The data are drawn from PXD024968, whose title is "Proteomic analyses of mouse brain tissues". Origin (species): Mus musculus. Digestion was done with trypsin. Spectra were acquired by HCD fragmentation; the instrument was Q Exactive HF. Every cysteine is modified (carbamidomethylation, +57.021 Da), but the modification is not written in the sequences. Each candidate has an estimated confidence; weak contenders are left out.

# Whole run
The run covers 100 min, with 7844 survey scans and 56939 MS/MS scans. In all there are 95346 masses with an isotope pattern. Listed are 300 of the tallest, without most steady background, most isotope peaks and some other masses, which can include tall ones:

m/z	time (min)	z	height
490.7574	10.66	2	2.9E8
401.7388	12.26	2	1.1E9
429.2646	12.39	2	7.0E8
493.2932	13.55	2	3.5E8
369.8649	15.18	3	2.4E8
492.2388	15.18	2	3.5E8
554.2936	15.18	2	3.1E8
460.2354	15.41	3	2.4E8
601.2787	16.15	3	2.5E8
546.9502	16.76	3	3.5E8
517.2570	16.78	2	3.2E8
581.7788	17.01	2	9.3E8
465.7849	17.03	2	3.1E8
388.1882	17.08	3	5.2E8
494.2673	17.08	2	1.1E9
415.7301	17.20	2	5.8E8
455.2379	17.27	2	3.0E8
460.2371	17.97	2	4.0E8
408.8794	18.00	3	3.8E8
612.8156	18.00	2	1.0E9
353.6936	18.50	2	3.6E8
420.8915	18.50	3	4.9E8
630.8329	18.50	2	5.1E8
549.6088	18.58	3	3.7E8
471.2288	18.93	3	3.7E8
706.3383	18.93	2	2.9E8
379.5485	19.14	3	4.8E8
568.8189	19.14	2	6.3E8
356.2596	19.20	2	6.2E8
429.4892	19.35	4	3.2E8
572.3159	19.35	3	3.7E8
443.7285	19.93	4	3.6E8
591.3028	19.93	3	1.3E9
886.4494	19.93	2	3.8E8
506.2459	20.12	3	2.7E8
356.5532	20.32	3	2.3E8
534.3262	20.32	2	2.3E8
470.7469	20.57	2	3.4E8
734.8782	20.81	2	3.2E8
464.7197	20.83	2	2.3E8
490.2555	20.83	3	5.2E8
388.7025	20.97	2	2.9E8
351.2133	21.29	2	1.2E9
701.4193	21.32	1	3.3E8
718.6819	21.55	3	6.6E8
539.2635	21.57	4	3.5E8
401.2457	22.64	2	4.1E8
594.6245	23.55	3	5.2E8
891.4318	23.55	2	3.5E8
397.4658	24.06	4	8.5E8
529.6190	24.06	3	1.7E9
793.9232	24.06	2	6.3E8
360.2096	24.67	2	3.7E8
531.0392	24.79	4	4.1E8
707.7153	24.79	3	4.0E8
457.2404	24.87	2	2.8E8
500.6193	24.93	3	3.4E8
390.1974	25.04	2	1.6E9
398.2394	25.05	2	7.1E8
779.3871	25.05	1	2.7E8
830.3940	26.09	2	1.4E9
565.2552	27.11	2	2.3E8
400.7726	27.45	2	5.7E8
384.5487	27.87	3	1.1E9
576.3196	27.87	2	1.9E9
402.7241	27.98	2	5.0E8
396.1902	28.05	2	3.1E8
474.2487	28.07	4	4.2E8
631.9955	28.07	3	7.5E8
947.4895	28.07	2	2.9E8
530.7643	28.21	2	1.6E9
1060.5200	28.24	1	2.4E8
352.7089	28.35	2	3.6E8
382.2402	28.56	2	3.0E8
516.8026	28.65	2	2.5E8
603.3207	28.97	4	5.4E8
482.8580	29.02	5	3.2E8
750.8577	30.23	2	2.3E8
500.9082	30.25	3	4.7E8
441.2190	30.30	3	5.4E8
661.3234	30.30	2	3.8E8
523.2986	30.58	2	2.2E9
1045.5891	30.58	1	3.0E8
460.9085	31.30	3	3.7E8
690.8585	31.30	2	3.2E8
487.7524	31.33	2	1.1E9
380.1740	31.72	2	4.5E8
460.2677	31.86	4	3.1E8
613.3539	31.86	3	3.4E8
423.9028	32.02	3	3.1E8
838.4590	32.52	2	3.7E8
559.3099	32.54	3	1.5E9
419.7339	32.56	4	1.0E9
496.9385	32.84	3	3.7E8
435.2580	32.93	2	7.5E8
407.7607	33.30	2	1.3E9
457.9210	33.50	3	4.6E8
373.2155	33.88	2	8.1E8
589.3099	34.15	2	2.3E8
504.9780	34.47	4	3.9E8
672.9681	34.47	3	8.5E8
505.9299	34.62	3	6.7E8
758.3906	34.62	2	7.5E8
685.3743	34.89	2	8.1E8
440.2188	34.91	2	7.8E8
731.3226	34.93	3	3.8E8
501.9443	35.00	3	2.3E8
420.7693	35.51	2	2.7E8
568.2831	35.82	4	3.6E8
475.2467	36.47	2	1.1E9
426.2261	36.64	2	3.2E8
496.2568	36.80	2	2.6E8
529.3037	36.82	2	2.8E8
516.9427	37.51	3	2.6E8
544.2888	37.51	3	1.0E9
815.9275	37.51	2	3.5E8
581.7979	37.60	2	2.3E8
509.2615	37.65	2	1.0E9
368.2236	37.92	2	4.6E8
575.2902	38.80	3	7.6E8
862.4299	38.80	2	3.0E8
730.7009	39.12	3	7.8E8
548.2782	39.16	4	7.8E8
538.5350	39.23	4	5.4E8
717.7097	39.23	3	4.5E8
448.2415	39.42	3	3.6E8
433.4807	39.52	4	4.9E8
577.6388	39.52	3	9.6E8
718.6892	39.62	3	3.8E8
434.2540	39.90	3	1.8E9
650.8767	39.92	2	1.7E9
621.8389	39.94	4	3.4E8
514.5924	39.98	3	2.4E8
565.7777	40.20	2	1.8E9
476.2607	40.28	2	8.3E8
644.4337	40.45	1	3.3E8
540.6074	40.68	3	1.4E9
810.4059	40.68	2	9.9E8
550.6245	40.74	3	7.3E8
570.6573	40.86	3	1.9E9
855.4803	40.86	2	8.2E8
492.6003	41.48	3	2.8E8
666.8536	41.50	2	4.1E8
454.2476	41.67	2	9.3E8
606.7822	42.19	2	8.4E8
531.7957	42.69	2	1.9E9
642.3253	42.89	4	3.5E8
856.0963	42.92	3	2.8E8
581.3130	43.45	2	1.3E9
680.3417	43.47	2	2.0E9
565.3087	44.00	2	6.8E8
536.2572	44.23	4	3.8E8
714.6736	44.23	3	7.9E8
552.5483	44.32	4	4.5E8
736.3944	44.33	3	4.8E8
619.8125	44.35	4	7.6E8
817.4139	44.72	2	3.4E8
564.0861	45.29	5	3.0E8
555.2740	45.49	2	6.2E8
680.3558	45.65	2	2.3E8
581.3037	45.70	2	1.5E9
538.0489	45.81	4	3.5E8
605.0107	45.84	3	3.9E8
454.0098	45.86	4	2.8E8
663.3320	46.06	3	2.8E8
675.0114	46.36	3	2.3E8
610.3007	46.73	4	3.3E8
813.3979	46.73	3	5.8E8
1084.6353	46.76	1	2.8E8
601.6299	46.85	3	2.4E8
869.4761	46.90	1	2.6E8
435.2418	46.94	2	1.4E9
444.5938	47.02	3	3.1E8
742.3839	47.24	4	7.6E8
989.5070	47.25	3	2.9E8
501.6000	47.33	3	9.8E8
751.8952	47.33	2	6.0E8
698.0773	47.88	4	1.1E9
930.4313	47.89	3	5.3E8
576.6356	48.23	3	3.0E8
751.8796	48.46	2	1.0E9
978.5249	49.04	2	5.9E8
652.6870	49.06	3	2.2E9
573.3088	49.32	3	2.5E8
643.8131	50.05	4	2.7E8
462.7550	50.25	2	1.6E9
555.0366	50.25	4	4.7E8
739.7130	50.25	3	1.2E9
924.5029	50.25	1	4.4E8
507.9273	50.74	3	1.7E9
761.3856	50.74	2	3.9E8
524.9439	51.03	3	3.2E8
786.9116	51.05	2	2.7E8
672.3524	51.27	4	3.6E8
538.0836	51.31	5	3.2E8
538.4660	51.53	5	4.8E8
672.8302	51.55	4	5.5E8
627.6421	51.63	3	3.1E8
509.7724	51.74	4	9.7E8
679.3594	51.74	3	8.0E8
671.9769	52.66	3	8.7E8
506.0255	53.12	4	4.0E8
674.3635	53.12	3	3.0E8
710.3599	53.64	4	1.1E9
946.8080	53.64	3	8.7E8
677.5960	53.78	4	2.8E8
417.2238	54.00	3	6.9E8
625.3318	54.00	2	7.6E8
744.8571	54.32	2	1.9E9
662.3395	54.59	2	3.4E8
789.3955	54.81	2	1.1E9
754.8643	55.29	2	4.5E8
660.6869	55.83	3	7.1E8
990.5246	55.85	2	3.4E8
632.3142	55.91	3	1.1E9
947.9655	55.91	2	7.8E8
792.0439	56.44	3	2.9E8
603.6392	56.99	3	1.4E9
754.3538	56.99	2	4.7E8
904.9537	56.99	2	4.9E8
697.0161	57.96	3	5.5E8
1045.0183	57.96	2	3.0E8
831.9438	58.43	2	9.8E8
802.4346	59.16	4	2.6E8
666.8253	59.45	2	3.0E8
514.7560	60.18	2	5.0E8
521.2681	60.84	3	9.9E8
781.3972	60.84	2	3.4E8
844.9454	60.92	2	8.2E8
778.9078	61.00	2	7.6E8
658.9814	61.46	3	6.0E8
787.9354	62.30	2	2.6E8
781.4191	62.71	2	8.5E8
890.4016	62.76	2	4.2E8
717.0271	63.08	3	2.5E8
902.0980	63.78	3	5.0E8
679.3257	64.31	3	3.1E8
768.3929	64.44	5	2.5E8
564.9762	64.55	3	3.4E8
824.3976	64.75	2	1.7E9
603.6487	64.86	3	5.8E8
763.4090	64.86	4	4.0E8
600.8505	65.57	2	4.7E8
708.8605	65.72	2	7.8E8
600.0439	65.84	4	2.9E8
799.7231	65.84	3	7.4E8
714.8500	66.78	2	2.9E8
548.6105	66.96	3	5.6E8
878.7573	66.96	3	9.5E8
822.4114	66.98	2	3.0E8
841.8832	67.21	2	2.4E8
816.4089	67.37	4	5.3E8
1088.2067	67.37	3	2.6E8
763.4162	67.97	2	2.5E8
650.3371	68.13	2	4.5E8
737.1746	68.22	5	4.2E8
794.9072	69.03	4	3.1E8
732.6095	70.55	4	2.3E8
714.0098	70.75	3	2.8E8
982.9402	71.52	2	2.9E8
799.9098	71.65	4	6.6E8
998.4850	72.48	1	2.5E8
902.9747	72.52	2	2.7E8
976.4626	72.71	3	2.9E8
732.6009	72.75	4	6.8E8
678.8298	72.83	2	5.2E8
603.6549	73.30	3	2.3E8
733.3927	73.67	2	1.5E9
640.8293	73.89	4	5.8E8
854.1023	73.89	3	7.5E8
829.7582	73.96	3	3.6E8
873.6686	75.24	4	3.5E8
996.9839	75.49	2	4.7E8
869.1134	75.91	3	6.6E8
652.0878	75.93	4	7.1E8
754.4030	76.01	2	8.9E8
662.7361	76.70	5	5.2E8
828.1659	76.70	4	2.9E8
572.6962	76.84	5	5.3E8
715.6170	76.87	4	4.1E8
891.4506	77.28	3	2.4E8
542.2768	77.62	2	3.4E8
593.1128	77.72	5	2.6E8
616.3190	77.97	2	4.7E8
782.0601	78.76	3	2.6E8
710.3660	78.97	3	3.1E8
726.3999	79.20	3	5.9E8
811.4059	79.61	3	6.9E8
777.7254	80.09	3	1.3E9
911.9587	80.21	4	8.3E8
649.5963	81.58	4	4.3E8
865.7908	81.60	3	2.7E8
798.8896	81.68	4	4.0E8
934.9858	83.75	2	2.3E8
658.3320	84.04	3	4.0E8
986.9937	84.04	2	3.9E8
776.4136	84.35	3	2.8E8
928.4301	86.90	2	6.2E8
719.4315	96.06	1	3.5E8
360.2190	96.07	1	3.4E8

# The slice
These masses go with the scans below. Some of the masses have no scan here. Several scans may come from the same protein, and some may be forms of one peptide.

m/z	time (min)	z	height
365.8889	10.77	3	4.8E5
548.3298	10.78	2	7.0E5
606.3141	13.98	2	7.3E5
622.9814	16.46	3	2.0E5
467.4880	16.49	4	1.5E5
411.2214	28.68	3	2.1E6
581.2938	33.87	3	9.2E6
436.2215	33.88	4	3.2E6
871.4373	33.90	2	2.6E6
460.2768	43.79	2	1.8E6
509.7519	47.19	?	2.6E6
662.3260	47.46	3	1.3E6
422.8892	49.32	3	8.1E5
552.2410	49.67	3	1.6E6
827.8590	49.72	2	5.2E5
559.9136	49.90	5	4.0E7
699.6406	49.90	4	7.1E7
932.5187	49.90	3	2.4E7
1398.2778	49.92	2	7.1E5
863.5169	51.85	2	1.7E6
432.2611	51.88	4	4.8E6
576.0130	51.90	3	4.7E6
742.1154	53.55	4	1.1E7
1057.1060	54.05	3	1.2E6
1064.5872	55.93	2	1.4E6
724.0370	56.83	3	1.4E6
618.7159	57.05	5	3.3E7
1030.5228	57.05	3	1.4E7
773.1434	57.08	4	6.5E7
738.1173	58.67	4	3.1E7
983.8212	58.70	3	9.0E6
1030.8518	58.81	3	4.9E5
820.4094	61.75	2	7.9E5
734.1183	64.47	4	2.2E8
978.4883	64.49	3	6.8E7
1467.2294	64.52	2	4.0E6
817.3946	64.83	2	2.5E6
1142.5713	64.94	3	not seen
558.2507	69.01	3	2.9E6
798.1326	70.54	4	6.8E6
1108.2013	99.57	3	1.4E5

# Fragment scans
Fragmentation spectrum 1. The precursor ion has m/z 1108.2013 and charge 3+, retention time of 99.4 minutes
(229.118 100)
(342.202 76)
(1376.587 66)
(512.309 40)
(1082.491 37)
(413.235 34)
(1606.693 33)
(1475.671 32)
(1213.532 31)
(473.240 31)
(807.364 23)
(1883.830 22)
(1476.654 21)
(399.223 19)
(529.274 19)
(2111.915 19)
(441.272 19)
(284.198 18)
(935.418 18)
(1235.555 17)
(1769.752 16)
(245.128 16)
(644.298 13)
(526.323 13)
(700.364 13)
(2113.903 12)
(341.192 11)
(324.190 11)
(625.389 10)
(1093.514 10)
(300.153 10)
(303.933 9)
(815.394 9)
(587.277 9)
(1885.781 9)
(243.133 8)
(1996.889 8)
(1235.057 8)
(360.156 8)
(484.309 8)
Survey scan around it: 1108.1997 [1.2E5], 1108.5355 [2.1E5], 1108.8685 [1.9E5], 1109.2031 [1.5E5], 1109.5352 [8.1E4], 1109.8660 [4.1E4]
Candidate sequences:
#1 VEIVAINDPFIDLNYMVYMFQYDSTHGK 0.99
Source protein: Glyceraldehyde-3-phosphate dehydrogenase (Gapdh, P16858)
Peak assignments:
- b2, 229.118
- int EI, 243.133
- int PF, 245.128
- int IVA, 284.198
- b3-H2O, 324.190
- y3, 341.192
- b3, 342.202
- int DPF, 360.156
- b4, 441.272
- int DPFI, 473.240
- a5, 484.309
- b5, 512.309
- y5, 529.274
- b6, 625.389
- y6, 644.298
- int PFIDLN, 700.364
- y7, 807.364
- y8, 935.418
- y9, 1082.491
- y10, 1213.532
- y20²⁺, 1235.057
- y20²⁺+i, 1235.555
- y11, 1376.587
- y12, 1475.671
- y13, 1606.693
- y14, 1769.752
- y15, 1883.830
- y16, 1996.889
- y17, 2111.915

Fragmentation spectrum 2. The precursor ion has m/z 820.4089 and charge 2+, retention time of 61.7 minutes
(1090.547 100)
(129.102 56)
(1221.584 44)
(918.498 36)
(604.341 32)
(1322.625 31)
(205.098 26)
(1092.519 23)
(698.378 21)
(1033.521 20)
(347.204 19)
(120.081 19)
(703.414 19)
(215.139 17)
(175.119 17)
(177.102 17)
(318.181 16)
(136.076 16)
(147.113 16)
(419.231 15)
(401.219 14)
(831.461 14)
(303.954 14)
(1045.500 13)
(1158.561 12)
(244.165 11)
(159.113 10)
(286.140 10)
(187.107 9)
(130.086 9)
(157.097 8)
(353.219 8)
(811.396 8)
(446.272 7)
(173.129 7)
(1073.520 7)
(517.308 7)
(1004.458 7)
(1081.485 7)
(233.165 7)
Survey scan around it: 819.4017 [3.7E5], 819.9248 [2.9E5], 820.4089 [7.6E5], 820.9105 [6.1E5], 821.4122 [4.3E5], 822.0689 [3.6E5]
Candidate sequences:
#1 GFLTMGDSQVSAVATR 0.99
Source protein: Isoform 3 of Titin (Ttn, A2ASS6-3) (or a close relative)
Peak assignments:
- F immonium, 120.081
- int VS-CO, 159.113
- y1, 175.119
- a2, 177.102
- int VS, 187.107
- b2, 205.098
- int LT, 215.139
- b3, 318.181
- y3, 347.204
- b4-H2O, 401.219
- b4, 419.231
- y4, 446.272
- y5, 517.308
- y6, 604.341
- y7, 703.414
- precursor-H2O²⁺, 811.396
- y8, 831.461
- y9, 918.498
- y10, 1033.521
- y11-NH3, 1073.520
- y11, 1090.547
- y12, 1221.584
- y13, 1322.625

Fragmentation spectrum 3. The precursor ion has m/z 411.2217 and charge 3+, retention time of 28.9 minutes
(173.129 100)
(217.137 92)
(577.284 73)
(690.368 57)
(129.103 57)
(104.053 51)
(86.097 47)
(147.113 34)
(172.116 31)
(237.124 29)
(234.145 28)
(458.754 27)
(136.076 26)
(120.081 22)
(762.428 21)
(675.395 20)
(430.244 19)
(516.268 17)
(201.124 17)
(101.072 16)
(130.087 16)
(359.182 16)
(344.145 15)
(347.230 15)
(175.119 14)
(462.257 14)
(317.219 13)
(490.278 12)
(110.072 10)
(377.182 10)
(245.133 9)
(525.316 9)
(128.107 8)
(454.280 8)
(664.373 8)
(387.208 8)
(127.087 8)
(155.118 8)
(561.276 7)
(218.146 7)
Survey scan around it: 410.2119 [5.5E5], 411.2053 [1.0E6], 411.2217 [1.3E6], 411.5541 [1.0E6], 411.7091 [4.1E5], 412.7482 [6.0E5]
Candidate sequences:
#1 TVDGPSGKLW(ox)R 0.75
#2 none of these 0.25
Source protein: Glyceraldehyde-3-phosphate dehydrogenase (Gapdh, P16858), if the peptide is right
Peak assignments:
- L/I immonium, 86.097
- a2, 173.129
- y1, 175.119
- b2, 201.124
- y2-H2O, 359.182
- y7²⁺, 430.244
- y8²⁺, 458.754
- y3, 490.278
- y9²⁺, 516.268
- y5, 675.395
- y6, 762.428

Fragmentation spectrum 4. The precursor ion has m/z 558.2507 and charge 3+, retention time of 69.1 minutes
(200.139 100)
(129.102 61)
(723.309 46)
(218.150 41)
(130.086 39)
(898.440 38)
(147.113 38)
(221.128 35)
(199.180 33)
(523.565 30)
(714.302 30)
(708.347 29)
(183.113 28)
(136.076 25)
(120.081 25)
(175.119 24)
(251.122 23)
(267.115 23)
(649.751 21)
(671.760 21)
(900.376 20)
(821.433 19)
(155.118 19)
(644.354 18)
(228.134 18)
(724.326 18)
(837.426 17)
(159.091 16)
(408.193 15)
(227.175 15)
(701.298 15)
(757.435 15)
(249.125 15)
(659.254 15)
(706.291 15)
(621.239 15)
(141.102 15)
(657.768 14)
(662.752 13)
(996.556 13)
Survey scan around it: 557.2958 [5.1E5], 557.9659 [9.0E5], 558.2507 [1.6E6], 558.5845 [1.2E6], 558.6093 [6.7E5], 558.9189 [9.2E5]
Candidate sequences: none found

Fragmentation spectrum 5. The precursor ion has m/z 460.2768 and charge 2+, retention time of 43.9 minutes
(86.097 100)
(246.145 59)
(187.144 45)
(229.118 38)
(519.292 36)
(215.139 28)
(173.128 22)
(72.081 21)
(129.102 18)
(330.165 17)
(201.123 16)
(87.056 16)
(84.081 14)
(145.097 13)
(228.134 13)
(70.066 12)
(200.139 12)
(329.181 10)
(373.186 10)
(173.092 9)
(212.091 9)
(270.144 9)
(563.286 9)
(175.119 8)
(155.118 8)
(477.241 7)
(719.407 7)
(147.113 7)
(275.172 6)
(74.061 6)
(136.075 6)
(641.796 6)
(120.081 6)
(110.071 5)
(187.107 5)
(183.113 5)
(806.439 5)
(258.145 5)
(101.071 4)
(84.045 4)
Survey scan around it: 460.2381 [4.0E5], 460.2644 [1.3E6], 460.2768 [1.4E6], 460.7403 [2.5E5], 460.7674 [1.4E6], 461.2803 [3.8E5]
Candidate sequences: no confident match

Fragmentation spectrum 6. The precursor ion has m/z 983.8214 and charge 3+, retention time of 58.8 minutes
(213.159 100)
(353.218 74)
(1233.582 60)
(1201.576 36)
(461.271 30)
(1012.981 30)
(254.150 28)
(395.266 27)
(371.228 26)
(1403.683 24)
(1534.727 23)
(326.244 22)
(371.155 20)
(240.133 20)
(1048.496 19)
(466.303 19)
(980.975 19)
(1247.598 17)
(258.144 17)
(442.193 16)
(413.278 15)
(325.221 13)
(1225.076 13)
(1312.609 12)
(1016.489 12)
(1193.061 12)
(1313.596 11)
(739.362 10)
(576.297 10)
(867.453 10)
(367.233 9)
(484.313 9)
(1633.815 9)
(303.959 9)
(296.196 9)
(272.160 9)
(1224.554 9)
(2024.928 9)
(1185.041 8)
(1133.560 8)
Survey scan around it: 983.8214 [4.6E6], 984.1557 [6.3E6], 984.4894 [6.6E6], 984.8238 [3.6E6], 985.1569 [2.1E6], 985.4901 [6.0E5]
Candidate sequences:
#1 VIISAPSADAPM(ox)FVMGVNHEKYDNSLK 0.98
Source protein: Glyceraldehyde-3-phosphate dehydrogenase (Gapdh, P16858)
Peak assignments:
- b2, 213.159
- int EK-H2O, 240.133
- int ISA-H2O, 254.150
- int EK, 258.144
- int ISA, 272.160
- b3, 326.244
- int PSAD, 371.155
- b4-H2O, 395.266
- b4, 413.278
- int PSADA, 442.193
- y4, 461.271
- b5-H2O, 466.303
- b5, 484.313
- y5, 576.297
- y6, 739.362
- y7, 867.453
- y17-CH4SO²⁺, 980.975
- y17²⁺, 1012.981
- y18²⁺, 1048.496
- y9, 1133.560
- y21²⁺, 1185.041
- y22-CH4SO²⁺, 1201.576
- y22-H2O²⁺, 1224.554
- y22²⁺, 1233.582
- y10, 1247.598
- y24²⁺, 1312.609
- y12, 1403.683
- y13, 1534.727
- y14, 1633.815

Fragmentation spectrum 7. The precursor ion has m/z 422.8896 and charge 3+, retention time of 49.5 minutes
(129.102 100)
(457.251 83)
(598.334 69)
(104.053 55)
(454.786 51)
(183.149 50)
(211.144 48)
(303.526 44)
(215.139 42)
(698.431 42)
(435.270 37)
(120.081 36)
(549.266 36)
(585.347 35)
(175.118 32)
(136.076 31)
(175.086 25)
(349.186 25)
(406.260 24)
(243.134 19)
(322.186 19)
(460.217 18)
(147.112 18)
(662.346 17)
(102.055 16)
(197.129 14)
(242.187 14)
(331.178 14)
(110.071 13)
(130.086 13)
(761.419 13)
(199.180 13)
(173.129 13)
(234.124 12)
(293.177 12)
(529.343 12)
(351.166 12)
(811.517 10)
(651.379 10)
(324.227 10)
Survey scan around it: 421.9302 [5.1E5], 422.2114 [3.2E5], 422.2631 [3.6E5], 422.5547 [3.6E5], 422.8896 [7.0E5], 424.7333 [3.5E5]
Candidate sequences: unknown

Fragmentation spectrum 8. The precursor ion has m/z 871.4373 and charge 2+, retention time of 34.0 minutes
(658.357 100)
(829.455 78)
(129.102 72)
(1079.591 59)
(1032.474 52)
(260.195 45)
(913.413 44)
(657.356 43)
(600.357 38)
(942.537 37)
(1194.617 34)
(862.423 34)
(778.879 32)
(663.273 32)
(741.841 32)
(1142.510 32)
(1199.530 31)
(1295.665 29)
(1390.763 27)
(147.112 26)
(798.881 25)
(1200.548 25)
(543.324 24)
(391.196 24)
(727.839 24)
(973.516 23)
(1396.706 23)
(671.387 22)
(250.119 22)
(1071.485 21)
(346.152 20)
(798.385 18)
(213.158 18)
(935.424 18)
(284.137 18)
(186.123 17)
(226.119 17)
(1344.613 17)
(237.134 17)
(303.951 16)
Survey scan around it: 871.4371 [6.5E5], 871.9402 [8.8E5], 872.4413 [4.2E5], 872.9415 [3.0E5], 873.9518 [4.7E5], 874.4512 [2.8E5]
Candidate sequences:
#1 GKCTTDHISAAGPWLK 0.99
Source protein: Aconitate hydratase, mitochondrial (Aco2, Q99KI0)
Peak assignments:
- y1-H2O, 129.102
- y1, 147.112
- b2, 186.123
- int AGP, 226.119
- y2, 260.195
- int PW, 284.137
- b3, 346.152
- y4, 543.324
- y5, 600.357
- b6, 663.273
- y6, 671.387
- b14²⁺, 741.841
- y14²⁺, 778.879
- b15²⁺, 798.385
- b15²⁺+i, 798.881
- y8, 829.455
- precursor-H2O²⁺, 862.423
- b8, 913.413
- y9, 942.537
- b10, 1071.485
- y10, 1079.591
- b11, 1142.510
- y11, 1194.617
- b12, 1199.530
- y12, 1295.665
- y13, 1396.706

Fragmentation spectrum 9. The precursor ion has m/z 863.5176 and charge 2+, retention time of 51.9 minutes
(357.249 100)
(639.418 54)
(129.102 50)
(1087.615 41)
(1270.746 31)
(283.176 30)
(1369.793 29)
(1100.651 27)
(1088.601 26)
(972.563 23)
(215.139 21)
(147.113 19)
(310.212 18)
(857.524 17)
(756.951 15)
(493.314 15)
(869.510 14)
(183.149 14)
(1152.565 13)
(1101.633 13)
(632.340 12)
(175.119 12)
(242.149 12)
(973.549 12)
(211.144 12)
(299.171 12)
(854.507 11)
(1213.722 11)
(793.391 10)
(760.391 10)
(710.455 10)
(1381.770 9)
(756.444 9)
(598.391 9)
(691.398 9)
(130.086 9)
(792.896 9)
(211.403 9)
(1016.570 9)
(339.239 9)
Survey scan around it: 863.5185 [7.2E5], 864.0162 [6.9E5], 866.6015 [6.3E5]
Candidate sequences:
#1 LTIQGLKDFAPGKPLK 0.99
Source protein: Aconitate hydratase, mitochondrial (Aco2, Q99KI0)
Peak assignments:
- y1-H2O, 129.102
- y1-NH3, 130.086
- y1, 147.113
- int PL-CO, 183.149
- int PL, 211.144
- b2, 215.139
- int IQ, 242.149
- int PGK, 283.176
- int IQG, 299.171
- b3-H2O, 310.212
- y3-H2O, 339.239
- y3, 357.249
- int PGKPL, 493.314
- y6, 639.418
- y13-NH3²⁺, 691.398
- y7, 710.455
- y14²⁺, 756.444
- y14²⁺+i, 756.951
- precursor-H2O²⁺, 854.507
- y8, 857.524
- b8, 869.510
- y9, 972.563
- b9, 1016.570
- b10, 1087.615
- y10, 1100.651
- y11, 1213.722
- y12, 1270.746
- b13, 1369.793
- y13-NH3, 1381.770

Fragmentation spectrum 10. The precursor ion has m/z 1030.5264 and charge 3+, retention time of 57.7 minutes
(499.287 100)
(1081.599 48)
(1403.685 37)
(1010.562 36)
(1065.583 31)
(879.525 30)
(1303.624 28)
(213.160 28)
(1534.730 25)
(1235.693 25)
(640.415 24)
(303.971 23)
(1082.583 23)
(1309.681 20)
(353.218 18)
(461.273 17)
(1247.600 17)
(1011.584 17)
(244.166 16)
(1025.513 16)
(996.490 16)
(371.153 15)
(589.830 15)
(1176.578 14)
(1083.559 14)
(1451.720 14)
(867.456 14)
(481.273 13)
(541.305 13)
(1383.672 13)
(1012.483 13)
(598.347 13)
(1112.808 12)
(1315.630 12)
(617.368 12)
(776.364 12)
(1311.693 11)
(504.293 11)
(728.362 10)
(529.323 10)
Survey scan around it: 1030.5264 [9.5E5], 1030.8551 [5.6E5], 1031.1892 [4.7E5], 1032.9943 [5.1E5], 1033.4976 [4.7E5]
Relative to scan 6, the neutral mass is about 140.11 Da heavier. The peaks in common include scan 6's y4, y7, y10, y12 and y13.
Candidate sequences:
#1 RVIISAPSADAPMFVMGVNHEKYDNSLK 0.90
Source protein: Glyceraldehyde-3-phosphate dehydrogenase (Gapdh, P16858)
Peak assignments:
- int PSAD, 371.153
- y4, 461.273
- b11²⁺, 541.305
- b12²⁺, 589.830
- b6, 640.415
- y7, 867.456
- y8, 996.490
- b10, 1010.562
- b11, 1081.599
- y10, 1247.600
- b13, 1309.681
- y12, 1403.685
- y13, 1534.730

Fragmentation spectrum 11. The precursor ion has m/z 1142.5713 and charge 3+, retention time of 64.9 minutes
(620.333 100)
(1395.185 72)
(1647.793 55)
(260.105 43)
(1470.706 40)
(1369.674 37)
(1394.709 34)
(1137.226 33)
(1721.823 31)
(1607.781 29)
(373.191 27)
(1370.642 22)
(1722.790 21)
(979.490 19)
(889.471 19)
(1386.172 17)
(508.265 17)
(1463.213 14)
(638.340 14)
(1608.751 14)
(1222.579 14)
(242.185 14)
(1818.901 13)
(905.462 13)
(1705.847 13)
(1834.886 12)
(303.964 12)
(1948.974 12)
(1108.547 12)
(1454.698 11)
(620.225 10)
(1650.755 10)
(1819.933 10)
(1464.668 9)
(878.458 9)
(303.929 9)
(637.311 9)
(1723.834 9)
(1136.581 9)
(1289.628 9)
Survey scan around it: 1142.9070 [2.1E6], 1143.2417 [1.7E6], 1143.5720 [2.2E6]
Candidate sequences:
#1 CVIKHPNGTQETILLNHTFNETQIEWFR 0.99
Source protein: Aconitate hydratase, mitochondrial (Aco2, Q99KI0)
Peak assignments:
- b2, 260.105
- b3, 373.191
- y3, 508.265
- b5-H2O, 620.333
- y4, 637.311
- b5, 638.340
- y6, 878.458
- y7, 979.490
- y8, 1108.547
- precursor-H2O³⁺, 1136.581
- y9, 1222.579
- y10, 1369.674
- y23-NH3²⁺, 1386.172
- y23²⁺, 1394.709
- b24²⁺, 1395.185
- y24-NH3²⁺, 1454.698
- y24²⁺, 1463.213
- y11, 1470.706
- y12, 1607.781
- y13, 1721.823
- y14, 1834.886

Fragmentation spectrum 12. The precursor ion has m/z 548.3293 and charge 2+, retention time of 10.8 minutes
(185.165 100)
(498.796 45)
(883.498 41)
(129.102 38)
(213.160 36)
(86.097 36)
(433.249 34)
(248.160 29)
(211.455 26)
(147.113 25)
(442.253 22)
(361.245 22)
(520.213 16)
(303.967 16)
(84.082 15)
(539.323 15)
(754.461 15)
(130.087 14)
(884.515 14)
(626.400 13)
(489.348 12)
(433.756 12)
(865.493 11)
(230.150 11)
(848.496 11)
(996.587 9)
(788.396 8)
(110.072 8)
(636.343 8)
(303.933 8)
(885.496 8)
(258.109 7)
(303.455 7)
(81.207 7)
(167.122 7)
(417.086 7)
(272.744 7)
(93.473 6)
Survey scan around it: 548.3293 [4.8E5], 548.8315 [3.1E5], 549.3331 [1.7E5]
Candidate sequences:
#1 VLEQHKLTK 0.99
Source protein: Radixin (Rdx, P26043)
Peak assignments:
- K-NH3 immonium, 84.082
- L/I immonium, 86.097
- H immonium, 110.072
- y1-H2O, 129.102
- y1-NH3, 130.087
- y1, 147.113
- a2, 185.165
- b2, 213.160
- y2-H2O, 230.150
- y2, 248.160
- int EQ, 258.109
- y3, 361.245
- y7-H2O²⁺, 433.249
- y7²⁺, 442.253
- y8²⁺, 498.796
- precursor-H2O²⁺, 539.323
- y5, 626.400
- y6, 754.461
- b7, 848.496
- y7-H2O, 865.493
- y7, 883.498
- y8, 996.587

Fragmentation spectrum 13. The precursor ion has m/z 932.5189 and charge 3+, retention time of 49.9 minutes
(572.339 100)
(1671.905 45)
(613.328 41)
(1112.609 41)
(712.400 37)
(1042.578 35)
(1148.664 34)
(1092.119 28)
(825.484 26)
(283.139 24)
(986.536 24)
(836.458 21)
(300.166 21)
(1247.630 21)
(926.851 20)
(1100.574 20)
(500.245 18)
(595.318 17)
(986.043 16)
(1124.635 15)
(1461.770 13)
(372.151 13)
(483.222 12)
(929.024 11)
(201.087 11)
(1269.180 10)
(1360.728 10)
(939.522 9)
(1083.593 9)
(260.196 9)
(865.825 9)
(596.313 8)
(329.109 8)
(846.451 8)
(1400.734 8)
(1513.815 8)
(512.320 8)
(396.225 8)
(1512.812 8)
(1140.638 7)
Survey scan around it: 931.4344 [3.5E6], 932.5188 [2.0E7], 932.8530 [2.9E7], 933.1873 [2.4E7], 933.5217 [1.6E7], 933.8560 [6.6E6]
Candidate sequences:
#1 AENGKLVINGKPITIFQERDPTNIK 0.99
Source protein: Glyceraldehyde-3-phosphate dehydrogenase (Gapdh, P16858)
Peak assignments:
- b2, 201.087
- y2, 260.196
- int NGK, 300.166
- b4, 372.151
- b5-NH3, 483.222
- b5, 500.245
- y5, 572.339
- b6-H2O, 595.318
- b6-NH3, 596.313
- b6, 613.328
- b7, 712.400
- b8, 825.484
- y14²⁺, 836.458
- y23³⁺, 865.825
- precursor-NH3³⁺, 926.851
- y16²⁺, 929.024
- b9, 939.522
- y17²⁺, 986.043
- y17²⁺+i, 986.536
- y18²⁺, 1042.578
- y19-NH3²⁺, 1083.593
- y19²⁺, 1092.119
- y9, 1100.574
- b20²⁺, 1112.609
- b11, 1124.635
- y20²⁺, 1148.664
- y10, 1247.630
- y11, 1360.728
- y12, 1461.770
- y14, 1671.905

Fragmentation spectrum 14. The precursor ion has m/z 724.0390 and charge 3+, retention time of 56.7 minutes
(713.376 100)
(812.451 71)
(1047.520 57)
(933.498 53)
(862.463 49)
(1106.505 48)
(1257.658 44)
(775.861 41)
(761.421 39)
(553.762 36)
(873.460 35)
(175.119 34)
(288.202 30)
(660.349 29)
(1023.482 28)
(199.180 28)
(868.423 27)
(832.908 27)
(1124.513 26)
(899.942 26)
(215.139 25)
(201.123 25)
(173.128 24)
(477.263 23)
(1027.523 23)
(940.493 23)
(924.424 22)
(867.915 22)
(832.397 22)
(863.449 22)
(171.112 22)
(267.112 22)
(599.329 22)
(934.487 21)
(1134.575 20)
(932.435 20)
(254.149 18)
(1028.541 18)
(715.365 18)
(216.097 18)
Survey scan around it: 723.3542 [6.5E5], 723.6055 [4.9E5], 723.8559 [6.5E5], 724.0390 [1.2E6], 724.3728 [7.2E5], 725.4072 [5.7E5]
Candidate sequences:
#1 CLAVHPDMVTIATGQVAGTTK 0.90
Source protein: Echinoderm microtubule-associated protein-like 2 (Eml2, Q7TNG5)
Peak assignments:
- y5, 477.263
- b10-H2O²⁺, 553.762
- y8, 761.421
- y9, 862.463
- b8, 924.424
- y10, 933.498
- y19-NH3²⁺, 940.493
- b9, 1023.482
- b10-H2O, 1106.505
- b10, 1124.513

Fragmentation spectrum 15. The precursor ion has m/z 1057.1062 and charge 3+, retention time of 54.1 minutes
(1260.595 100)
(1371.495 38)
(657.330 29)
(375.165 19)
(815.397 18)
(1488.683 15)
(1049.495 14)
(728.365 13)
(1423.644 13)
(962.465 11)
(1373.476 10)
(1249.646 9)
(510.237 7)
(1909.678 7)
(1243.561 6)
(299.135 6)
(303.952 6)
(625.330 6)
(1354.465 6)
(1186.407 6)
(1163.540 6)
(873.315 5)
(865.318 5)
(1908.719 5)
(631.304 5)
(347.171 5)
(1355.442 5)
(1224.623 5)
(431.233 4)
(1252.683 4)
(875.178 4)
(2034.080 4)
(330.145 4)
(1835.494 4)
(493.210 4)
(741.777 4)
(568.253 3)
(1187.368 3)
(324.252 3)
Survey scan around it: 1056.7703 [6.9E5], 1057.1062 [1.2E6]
Candidate sequences: unassigned

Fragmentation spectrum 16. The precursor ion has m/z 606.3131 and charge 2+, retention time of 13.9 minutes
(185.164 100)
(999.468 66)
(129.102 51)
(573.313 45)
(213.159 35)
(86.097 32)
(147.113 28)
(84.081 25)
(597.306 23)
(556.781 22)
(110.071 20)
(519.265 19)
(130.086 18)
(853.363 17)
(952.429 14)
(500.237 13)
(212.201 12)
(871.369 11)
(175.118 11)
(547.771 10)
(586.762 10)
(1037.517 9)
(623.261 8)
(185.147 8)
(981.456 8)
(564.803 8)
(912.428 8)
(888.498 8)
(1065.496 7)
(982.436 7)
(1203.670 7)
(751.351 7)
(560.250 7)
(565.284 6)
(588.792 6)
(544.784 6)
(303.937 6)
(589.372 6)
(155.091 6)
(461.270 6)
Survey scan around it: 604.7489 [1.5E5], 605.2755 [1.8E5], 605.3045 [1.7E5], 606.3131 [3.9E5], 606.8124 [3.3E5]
Candidate sequences:
#1 VLSGEDKSNIK, carrying a sodium ion in place of a proton (+21.982 Da) at an undetermined site 0.90
Source protein: Alpha globin 1 (Hba-a1, Q91VB8)
Peak assignments:
- K-NH3 immonium, 84.081
- L/I immonium, 86.097
- y1-H2O, 129.102
- y1-NH3, 130.086
- y1, 147.113
- a2, 185.164
- b2, 213.159
- y4, 461.270
- y9²⁺, 500.237
- y10-H2O²⁺, 547.771
- y10²⁺, 556.781
- y5, 589.372
- precursor-H2O²⁺, 597.306
- b6, 623.261
- b7, 751.351
- y8, 912.428
- b9, 952.429
- y9-H2O, 981.456
- y9-NH3, 982.436
- y9, 999.468

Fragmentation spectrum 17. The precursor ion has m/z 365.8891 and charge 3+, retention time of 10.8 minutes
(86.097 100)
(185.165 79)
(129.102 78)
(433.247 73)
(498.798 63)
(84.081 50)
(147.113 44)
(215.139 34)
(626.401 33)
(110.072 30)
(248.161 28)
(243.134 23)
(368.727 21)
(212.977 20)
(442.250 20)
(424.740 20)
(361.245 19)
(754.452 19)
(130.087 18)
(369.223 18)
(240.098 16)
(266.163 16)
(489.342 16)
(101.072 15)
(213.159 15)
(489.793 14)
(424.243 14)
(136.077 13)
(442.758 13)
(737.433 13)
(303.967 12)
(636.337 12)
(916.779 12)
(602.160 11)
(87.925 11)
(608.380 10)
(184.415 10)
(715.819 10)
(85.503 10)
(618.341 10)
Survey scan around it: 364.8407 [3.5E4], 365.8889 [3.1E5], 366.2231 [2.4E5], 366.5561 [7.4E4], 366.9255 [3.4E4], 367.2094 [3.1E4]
The same neutral mass as scan 12, in a different charge state and at about the same time. Recurring here: that scan's b2, y1, y2, y3, y5, y6, y7²⁺ and y8²⁺.
Candidate sequences:
#1 VLEQHKLTK 0.99
Source protein: Radixin (Rdx, P26043)
Peak assignments:
- K-NH3 immonium, 84.081
- L/I immonium, 86.097
- Q immonium, 101.072
- H immonium, 110.072
- y1-H2O, 129.102
- y1-NH3, 130.087
- y1, 147.113
- a2, 185.165
- b2, 213.159
- int LT, 215.139
- int LE, 243.134
- y2, 248.161
- int HK, 266.163
- y3, 361.245
- y6-H2O²⁺, 368.727
- y6-NH3²⁺, 369.223
- y7-H2O²⁺, 433.247
- y7²⁺, 442.250
- y4, 489.342
- y8-H2O²⁺, 489.793
- y8²⁺, 498.798
- y5-H2O, 608.380
- y5, 626.401
- y6-NH3, 737.433
- y6, 754.452

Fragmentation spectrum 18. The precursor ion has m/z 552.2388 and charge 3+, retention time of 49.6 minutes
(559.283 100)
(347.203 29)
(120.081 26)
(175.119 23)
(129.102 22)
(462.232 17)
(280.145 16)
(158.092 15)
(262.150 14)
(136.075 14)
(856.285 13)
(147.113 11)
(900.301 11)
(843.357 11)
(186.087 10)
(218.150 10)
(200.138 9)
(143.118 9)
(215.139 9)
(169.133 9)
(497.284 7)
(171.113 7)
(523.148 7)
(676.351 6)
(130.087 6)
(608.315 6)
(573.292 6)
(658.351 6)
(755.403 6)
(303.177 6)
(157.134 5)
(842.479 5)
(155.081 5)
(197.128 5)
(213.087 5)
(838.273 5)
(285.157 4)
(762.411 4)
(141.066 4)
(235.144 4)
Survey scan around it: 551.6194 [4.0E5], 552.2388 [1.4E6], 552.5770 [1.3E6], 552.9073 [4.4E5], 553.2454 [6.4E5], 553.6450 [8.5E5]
Candidate sequences:
#1 NAVTQEFGPVPDTAR plus an iron(III) ion in place of three protons (+52.911 Da), site not determined 0.90
Source protein: Aconitate hydratase, mitochondrial (Aco2, Q99KI0)
Peak assignments:
- F immonium, 120.081
- int AV-CO, 143.118
- int GP, 155.081
- a2, 158.092
- int PV-CO, 169.133
- int AV, 171.113
- y1, 175.119
- b2, 186.087
- int PV, 197.128
- int PD, 213.087
- y5²⁺, 280.145
- b3, 285.157
- y3, 347.203
- y4, 462.232
- y5, 559.283
- y6, 658.351
- y7, 755.403
- b8, 900.301

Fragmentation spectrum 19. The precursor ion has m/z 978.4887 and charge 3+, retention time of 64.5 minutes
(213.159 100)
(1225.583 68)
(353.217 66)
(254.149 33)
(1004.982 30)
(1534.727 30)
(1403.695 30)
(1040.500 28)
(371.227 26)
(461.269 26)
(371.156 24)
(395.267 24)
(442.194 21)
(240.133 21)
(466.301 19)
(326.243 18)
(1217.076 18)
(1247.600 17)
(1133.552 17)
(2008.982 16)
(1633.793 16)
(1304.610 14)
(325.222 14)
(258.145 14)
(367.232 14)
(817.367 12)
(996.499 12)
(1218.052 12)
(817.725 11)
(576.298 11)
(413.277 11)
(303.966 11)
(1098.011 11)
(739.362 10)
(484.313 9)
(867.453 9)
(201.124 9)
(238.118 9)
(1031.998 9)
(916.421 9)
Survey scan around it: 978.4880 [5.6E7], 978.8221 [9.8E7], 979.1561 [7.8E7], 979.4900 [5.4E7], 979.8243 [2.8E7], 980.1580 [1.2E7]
Against scan 6, the neutral mass is about 16.00 Da lighter. Shared peaks include that scan's y5, y6, y7, y9, y10, y12, y13 and y14. Shifted by that mass, divided by the ion's charge: scan 6's y17²⁺ to 1004.982, y18²⁺ to 1040.500, y22²⁺ to 1225.583, y24²⁺ to 1304.610.
Candidate sequences:
#1 VIISAPSADAPMFVMGVNHEKYDNSLK 0.99
Source protein: Glyceraldehyde-3-phosphate dehydrogenase (Gapdh, P16858)
Peak assignments:
- int IS, 201.124
- b2, 213.159
- int EK-H2O, 240.133
- int EK, 258.145
- b3, 326.243
- int PSAD, 371.156
- b4-H2O, 395.267
- b4, 413.277
- int PSADA, 442.194
- y4, 461.269
- b5-H2O, 466.301
- b5, 484.313
- y5, 576.298
- y6, 739.362
- y7, 867.453
- y8, 996.499
- y17²⁺, 1004.982
- y18-NH3²⁺, 1031.998
- y18²⁺, 1040.500
- y19²⁺, 1098.011
- y9, 1133.552
- y22-NH3²⁺, 1217.076
- y22²⁺, 1225.583
- y10, 1247.600
- y24²⁺, 1304.610
- y12, 1403.695
- y13, 1534.727
- y14, 1633.793

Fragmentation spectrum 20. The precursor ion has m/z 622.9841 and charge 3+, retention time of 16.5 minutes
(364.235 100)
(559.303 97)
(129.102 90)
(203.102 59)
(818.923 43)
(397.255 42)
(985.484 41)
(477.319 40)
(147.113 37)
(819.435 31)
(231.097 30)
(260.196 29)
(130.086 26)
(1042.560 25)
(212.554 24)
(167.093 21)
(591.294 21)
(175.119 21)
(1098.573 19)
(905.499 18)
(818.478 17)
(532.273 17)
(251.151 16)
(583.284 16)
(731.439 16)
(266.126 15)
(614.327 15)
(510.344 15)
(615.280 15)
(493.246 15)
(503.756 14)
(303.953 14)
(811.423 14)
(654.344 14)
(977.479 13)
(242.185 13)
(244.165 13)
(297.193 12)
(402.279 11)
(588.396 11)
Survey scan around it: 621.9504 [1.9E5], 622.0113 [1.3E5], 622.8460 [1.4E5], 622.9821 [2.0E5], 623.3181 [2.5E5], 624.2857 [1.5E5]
Candidate sequences:
#1 TETDLHQHSSSLEVKR 0.99
Source protein: Isoform 3 of Titin (Ttn, A2ASS6-3)
Peak assignments:
- y1, 175.119
- a2, 203.102
- b2, 231.097
- y3, 402.279
- y11²⁺, 654.344
- y6, 731.439
- y7, 818.478
- y14²⁺, 818.923
- y8, 905.499
- y9, 1042.560

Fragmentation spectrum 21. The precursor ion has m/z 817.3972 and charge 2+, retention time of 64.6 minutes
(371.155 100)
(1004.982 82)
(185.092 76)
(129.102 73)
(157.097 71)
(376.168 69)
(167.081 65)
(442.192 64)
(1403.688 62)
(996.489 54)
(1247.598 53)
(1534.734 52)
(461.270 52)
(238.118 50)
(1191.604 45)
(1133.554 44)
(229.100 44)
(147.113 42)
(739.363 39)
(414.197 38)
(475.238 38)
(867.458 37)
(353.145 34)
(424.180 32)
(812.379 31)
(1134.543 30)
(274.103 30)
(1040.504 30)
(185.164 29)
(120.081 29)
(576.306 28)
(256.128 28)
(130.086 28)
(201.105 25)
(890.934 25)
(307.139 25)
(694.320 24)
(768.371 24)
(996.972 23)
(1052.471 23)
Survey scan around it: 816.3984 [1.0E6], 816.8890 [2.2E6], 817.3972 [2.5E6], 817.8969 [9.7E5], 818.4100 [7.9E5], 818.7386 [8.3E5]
Relative to scan 19, this peptide measures about 1299.66 Da lighter. Shared peaks include that scan's y5, y6, y7, y8, y9, y10, y12 and y13.
Candidate sequences:
#1 VMGVNHEKYDNSLK 0.90
Source protein: Glyceraldehyde-3-phosphate dehydrogenase (Gapdh, P16858)
Peak assignments:
- y1-H2O, 129.102
- y1-NH3, 130.086
- y1, 147.113
- y4, 461.270
- y5, 576.306
- y6, 739.363
- y7, 867.458
- y8, 996.489
- b9-H2O, 1040.504
- y9, 1133.554
- y10, 1247.598
- y12, 1403.688
- y13, 1534.734

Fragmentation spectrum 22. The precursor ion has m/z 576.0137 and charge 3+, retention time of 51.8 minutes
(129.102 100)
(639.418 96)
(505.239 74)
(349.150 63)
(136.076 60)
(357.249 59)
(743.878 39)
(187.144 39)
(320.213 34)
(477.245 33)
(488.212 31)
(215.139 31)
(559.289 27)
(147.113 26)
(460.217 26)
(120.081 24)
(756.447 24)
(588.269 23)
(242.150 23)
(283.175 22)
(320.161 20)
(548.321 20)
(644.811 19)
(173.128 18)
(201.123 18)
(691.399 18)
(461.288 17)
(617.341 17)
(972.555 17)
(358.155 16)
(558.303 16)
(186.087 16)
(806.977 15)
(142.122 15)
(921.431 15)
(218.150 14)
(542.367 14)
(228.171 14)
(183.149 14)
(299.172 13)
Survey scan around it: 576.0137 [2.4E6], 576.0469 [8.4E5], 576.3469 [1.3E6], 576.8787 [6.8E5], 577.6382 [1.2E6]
Same neutral mass as scan 9, in a different charge state and at about the same time. The peaks in common include that scan's b2, y1, y3, y6, y9 and y14²⁺.
Candidate sequences:
#1 LTIQGLKDFAPGKPLK 0.90
Source protein: Aconitate hydratase, mitochondrial (Aco2, Q99KI0)
Peak assignments:
- F immonium, 120.081
- y1-H2O, 129.102
- y1, 147.113
- a2, 187.144
- b2, 215.139
- int PGK, 283.175
- int IQG, 299.172
- y6²⁺, 320.213
- y3, 357.249
- y5, 542.367
- y6, 639.418
- y13-NH3²⁺, 691.399
- y14²⁺, 756.447
- y15²⁺, 806.977
- y9, 972.555

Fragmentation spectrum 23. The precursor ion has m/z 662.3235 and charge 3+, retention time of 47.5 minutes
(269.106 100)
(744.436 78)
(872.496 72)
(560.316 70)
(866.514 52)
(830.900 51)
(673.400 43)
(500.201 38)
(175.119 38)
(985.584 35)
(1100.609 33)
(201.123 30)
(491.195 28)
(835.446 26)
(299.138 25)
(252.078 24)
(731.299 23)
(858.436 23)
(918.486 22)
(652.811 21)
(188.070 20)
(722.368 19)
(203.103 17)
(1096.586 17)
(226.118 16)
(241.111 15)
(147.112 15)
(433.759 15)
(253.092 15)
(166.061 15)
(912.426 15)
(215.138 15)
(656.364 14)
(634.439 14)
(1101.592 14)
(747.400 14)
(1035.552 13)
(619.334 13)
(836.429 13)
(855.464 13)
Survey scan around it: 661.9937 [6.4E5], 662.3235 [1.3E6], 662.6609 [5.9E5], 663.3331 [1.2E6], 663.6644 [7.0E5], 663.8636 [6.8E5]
Candidate sequences:
#1 MHTTFEHDIQALGTQVR as its M+1 isotope 0.90
Source protein: Spectrin beta chain, non-erythrocytic 1 (Sptbn1, Q62261)
Peak assignments:
- y1, 175.119
- int TT, 203.103
- a2, 241.111
- int HD, 253.092
- b2, 269.106
- b8-H2O²⁺, 491.195
- b8²⁺, 500.201
- y5, 560.316
- y11²⁺, 619.334
- y6-NH3, 656.364
- y6, 673.400
- y7, 744.436
- y8-NH3, 855.464
- y15²⁺, 858.436
- y8, 872.496
- y9, 985.584
- y10, 1100.609

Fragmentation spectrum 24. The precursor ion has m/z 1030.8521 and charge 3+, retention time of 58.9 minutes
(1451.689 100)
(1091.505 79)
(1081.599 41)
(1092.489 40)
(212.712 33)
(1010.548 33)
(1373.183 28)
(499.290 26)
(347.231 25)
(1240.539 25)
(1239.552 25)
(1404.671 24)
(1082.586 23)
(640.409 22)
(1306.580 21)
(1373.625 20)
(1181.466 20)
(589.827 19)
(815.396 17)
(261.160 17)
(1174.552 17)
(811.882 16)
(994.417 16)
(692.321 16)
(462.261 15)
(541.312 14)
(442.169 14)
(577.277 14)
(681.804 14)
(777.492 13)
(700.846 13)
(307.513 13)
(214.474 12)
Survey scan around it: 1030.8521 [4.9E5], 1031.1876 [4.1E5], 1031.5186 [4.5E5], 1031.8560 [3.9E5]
Relative to scan 10, this peptide measures about 0.98 Da heavier. The peaks in common include that scan's b6, b10, b11, b11²⁺ and b12²⁺. Moved by the same mass: that scan's y4 to 462.261, y12 to 1404.671.
Candidate sequences:
#1 RVIISAPSADAPMFVMGVNHEKYDN(deam)SLK 0.85
#2 none of these 0.15
Source protein: Glyceraldehyde-3-phosphate dehydrogenase (Gapdh, P16858)
Peak assignments:
- y3, 347.231
- y4, 462.261
- b11²⁺, 541.312
- y5, 577.277
- b12²⁺, 589.827
- b6, 640.409
- b10, 1010.548
- b11, 1081.599
- y12, 1404.671

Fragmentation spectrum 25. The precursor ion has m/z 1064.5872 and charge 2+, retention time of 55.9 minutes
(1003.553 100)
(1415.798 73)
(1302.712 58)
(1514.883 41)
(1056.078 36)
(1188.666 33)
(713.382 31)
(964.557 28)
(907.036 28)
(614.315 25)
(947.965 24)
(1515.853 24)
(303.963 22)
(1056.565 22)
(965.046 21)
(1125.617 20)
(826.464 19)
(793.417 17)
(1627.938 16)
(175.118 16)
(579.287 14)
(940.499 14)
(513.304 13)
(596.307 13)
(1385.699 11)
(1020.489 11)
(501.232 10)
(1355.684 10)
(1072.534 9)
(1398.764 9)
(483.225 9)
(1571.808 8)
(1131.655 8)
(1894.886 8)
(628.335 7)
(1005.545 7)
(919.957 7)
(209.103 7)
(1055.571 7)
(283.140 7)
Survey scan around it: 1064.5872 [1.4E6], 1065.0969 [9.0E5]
Candidate sequences:
#1 AEN(deam)GKLVINGKPITIFQER 0.99
Source protein: Glyceraldehyde-3-phosphate dehydrogenase (Gapdh, P16858)
Peak assignments:
- y1, 175.118
- b5-H2O, 483.225
- b5, 501.232
- y4, 579.287
- b6-H2O, 596.307
- b6, 614.315
- b7, 713.382
- y6, 793.417
- b8, 826.464
- y16²⁺, 907.036
- b9, 940.499
- y17²⁺, 964.557
- y8, 1003.553
- precursor-H2O²⁺, 1055.571
- precursor-NH3²⁺, 1056.078
- b11, 1125.617
- y9, 1131.655
- y10, 1188.666
- y11, 1302.712
- y12-NH3, 1398.764
- y12, 1415.798
- y13, 1514.883
- y14, 1627.938

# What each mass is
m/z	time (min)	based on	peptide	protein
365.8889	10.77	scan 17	VLEQHKLTK	Rdx
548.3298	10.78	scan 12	VLEQHKLTK	Rdx
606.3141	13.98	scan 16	VLSGEDKSNIK, carrying a sodium ion in place of a proton (+21.982 Da) at an undetermined site	Hba-a1
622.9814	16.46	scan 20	TETDLHQHSSSLEVKR	Ttn
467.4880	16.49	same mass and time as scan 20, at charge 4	TETDLHQHSSSLEVKR	Ttn
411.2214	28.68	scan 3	TVDGPSGKLW(ox)R (uncertain)	Gapdh, if the peptide is right
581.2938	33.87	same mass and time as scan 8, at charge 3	GKCTTDHISAAGPWLK	Aco2
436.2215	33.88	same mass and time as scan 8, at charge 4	GKCTTDHISAAGPWLK	Aco2
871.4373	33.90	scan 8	GKCTTDHISAAGPWLK	Aco2
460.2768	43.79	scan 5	not assigned	-
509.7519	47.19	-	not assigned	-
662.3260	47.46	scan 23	MHTTFEHDIQALGTQVR as its M+1 isotope	Sptbn1
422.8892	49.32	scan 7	not assigned	-
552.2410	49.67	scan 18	NAVTQEFGPVPDTAR with an iron(III) ion in place of three protons (+52.911 Da) (unlocalised)	Aco2
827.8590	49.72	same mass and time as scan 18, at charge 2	NAVTQEFGPVPDTAR with an iron(III) ion in place of three protons (+52.911 Da) (unlocalised)	Aco2
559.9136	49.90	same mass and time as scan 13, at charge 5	AENGKLVINGKPITIFQERDPTNIK	Gapdh
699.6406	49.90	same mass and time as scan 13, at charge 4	AENGKLVINGKPITIFQERDPTNIK	Gapdh
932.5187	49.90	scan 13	AENGKLVINGKPITIFQERDPTNIK	Gapdh
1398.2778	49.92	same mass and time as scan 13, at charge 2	AENGKLVINGKPITIFQERDPTNIK	Gapdh
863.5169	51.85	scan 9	LTIQGLKDFAPGKPLK	Aco2
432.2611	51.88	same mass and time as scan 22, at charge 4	LTIQGLKDFAPGKPLK	Aco2
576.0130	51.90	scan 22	LTIQGLKDFAPGKPLK	Aco2
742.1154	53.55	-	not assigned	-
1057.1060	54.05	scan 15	not assigned	-
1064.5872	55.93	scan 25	AEN(deam)GKLVINGKPITIFQER	Gapdh
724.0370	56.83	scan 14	CLAVHPDMVTIATGQVAGTTK	Eml2
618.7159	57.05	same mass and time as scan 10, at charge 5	RVIISAPSADAPMFVMGVNHEKYDNSLK	Gapdh
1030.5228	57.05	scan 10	RVIISAPSADAPMFVMGVNHEKYDNSLK	Gapdh
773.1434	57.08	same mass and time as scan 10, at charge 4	RVIISAPSADAPMFVMGVNHEKYDNSLK	Gapdh
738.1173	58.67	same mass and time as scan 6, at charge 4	VIISAPSADAPM(ox)FVMGVNHEKYDNSLK	Gapdh
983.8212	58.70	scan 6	VIISAPSADAPM(ox)FVMGVNHEKYDNSLK	Gapdh
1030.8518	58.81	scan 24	RVIISAPSADAPMFVMGVNHEKYDN(deam)SLK	Gapdh
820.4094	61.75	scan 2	GFLTMGDSQVSAVATR	Ttn (or a close relative)
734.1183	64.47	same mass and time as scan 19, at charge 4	VIISAPSADAPMFVMGVNHEKYDNSLK	Gapdh
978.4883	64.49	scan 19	VIISAPSADAPMFVMGVNHEKYDNSLK	Gapdh
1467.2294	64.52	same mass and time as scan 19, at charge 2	VIISAPSADAPMFVMGVNHEKYDNSLK	Gapdh
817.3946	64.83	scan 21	VMGVNHEKYDNSLK	Gapdh
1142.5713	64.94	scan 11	CVIKHPNGTQETILLNHTFNETQIEWFR	Aco2
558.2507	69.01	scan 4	not assigned	-
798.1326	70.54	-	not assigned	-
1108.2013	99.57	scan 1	VEIVAINDPFIDLNYMVYMFQYDSTHGK	Gapdh

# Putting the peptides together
- Scans 1, 6, 10, 13, 19, 21, 24 and 25: 6 peptides of Glyceraldehyde-3-phosphate dehydrogenase (Gapdh, P16858). These scans cover residues 26-53, 60-84 and 116-143 of its 333 residues. Scan 3 may belong here too.
- Scans 2 and 20: 2 peptides of Isoform 3 of Titin (Ttn, A2ASS6-3). These scans cover residues 3513-3528 and 5370-5385 of its 5508 residues. 1 of the peptides could also come from a close relative.
- Scans 8, 9, 11, 18 and 22: 4 peptides of Aconitate hydratase, mitochondrial (Aco2, Q99KI0). These scans cover residues 590-605, 634-648 and 724-767 of its 780 residues.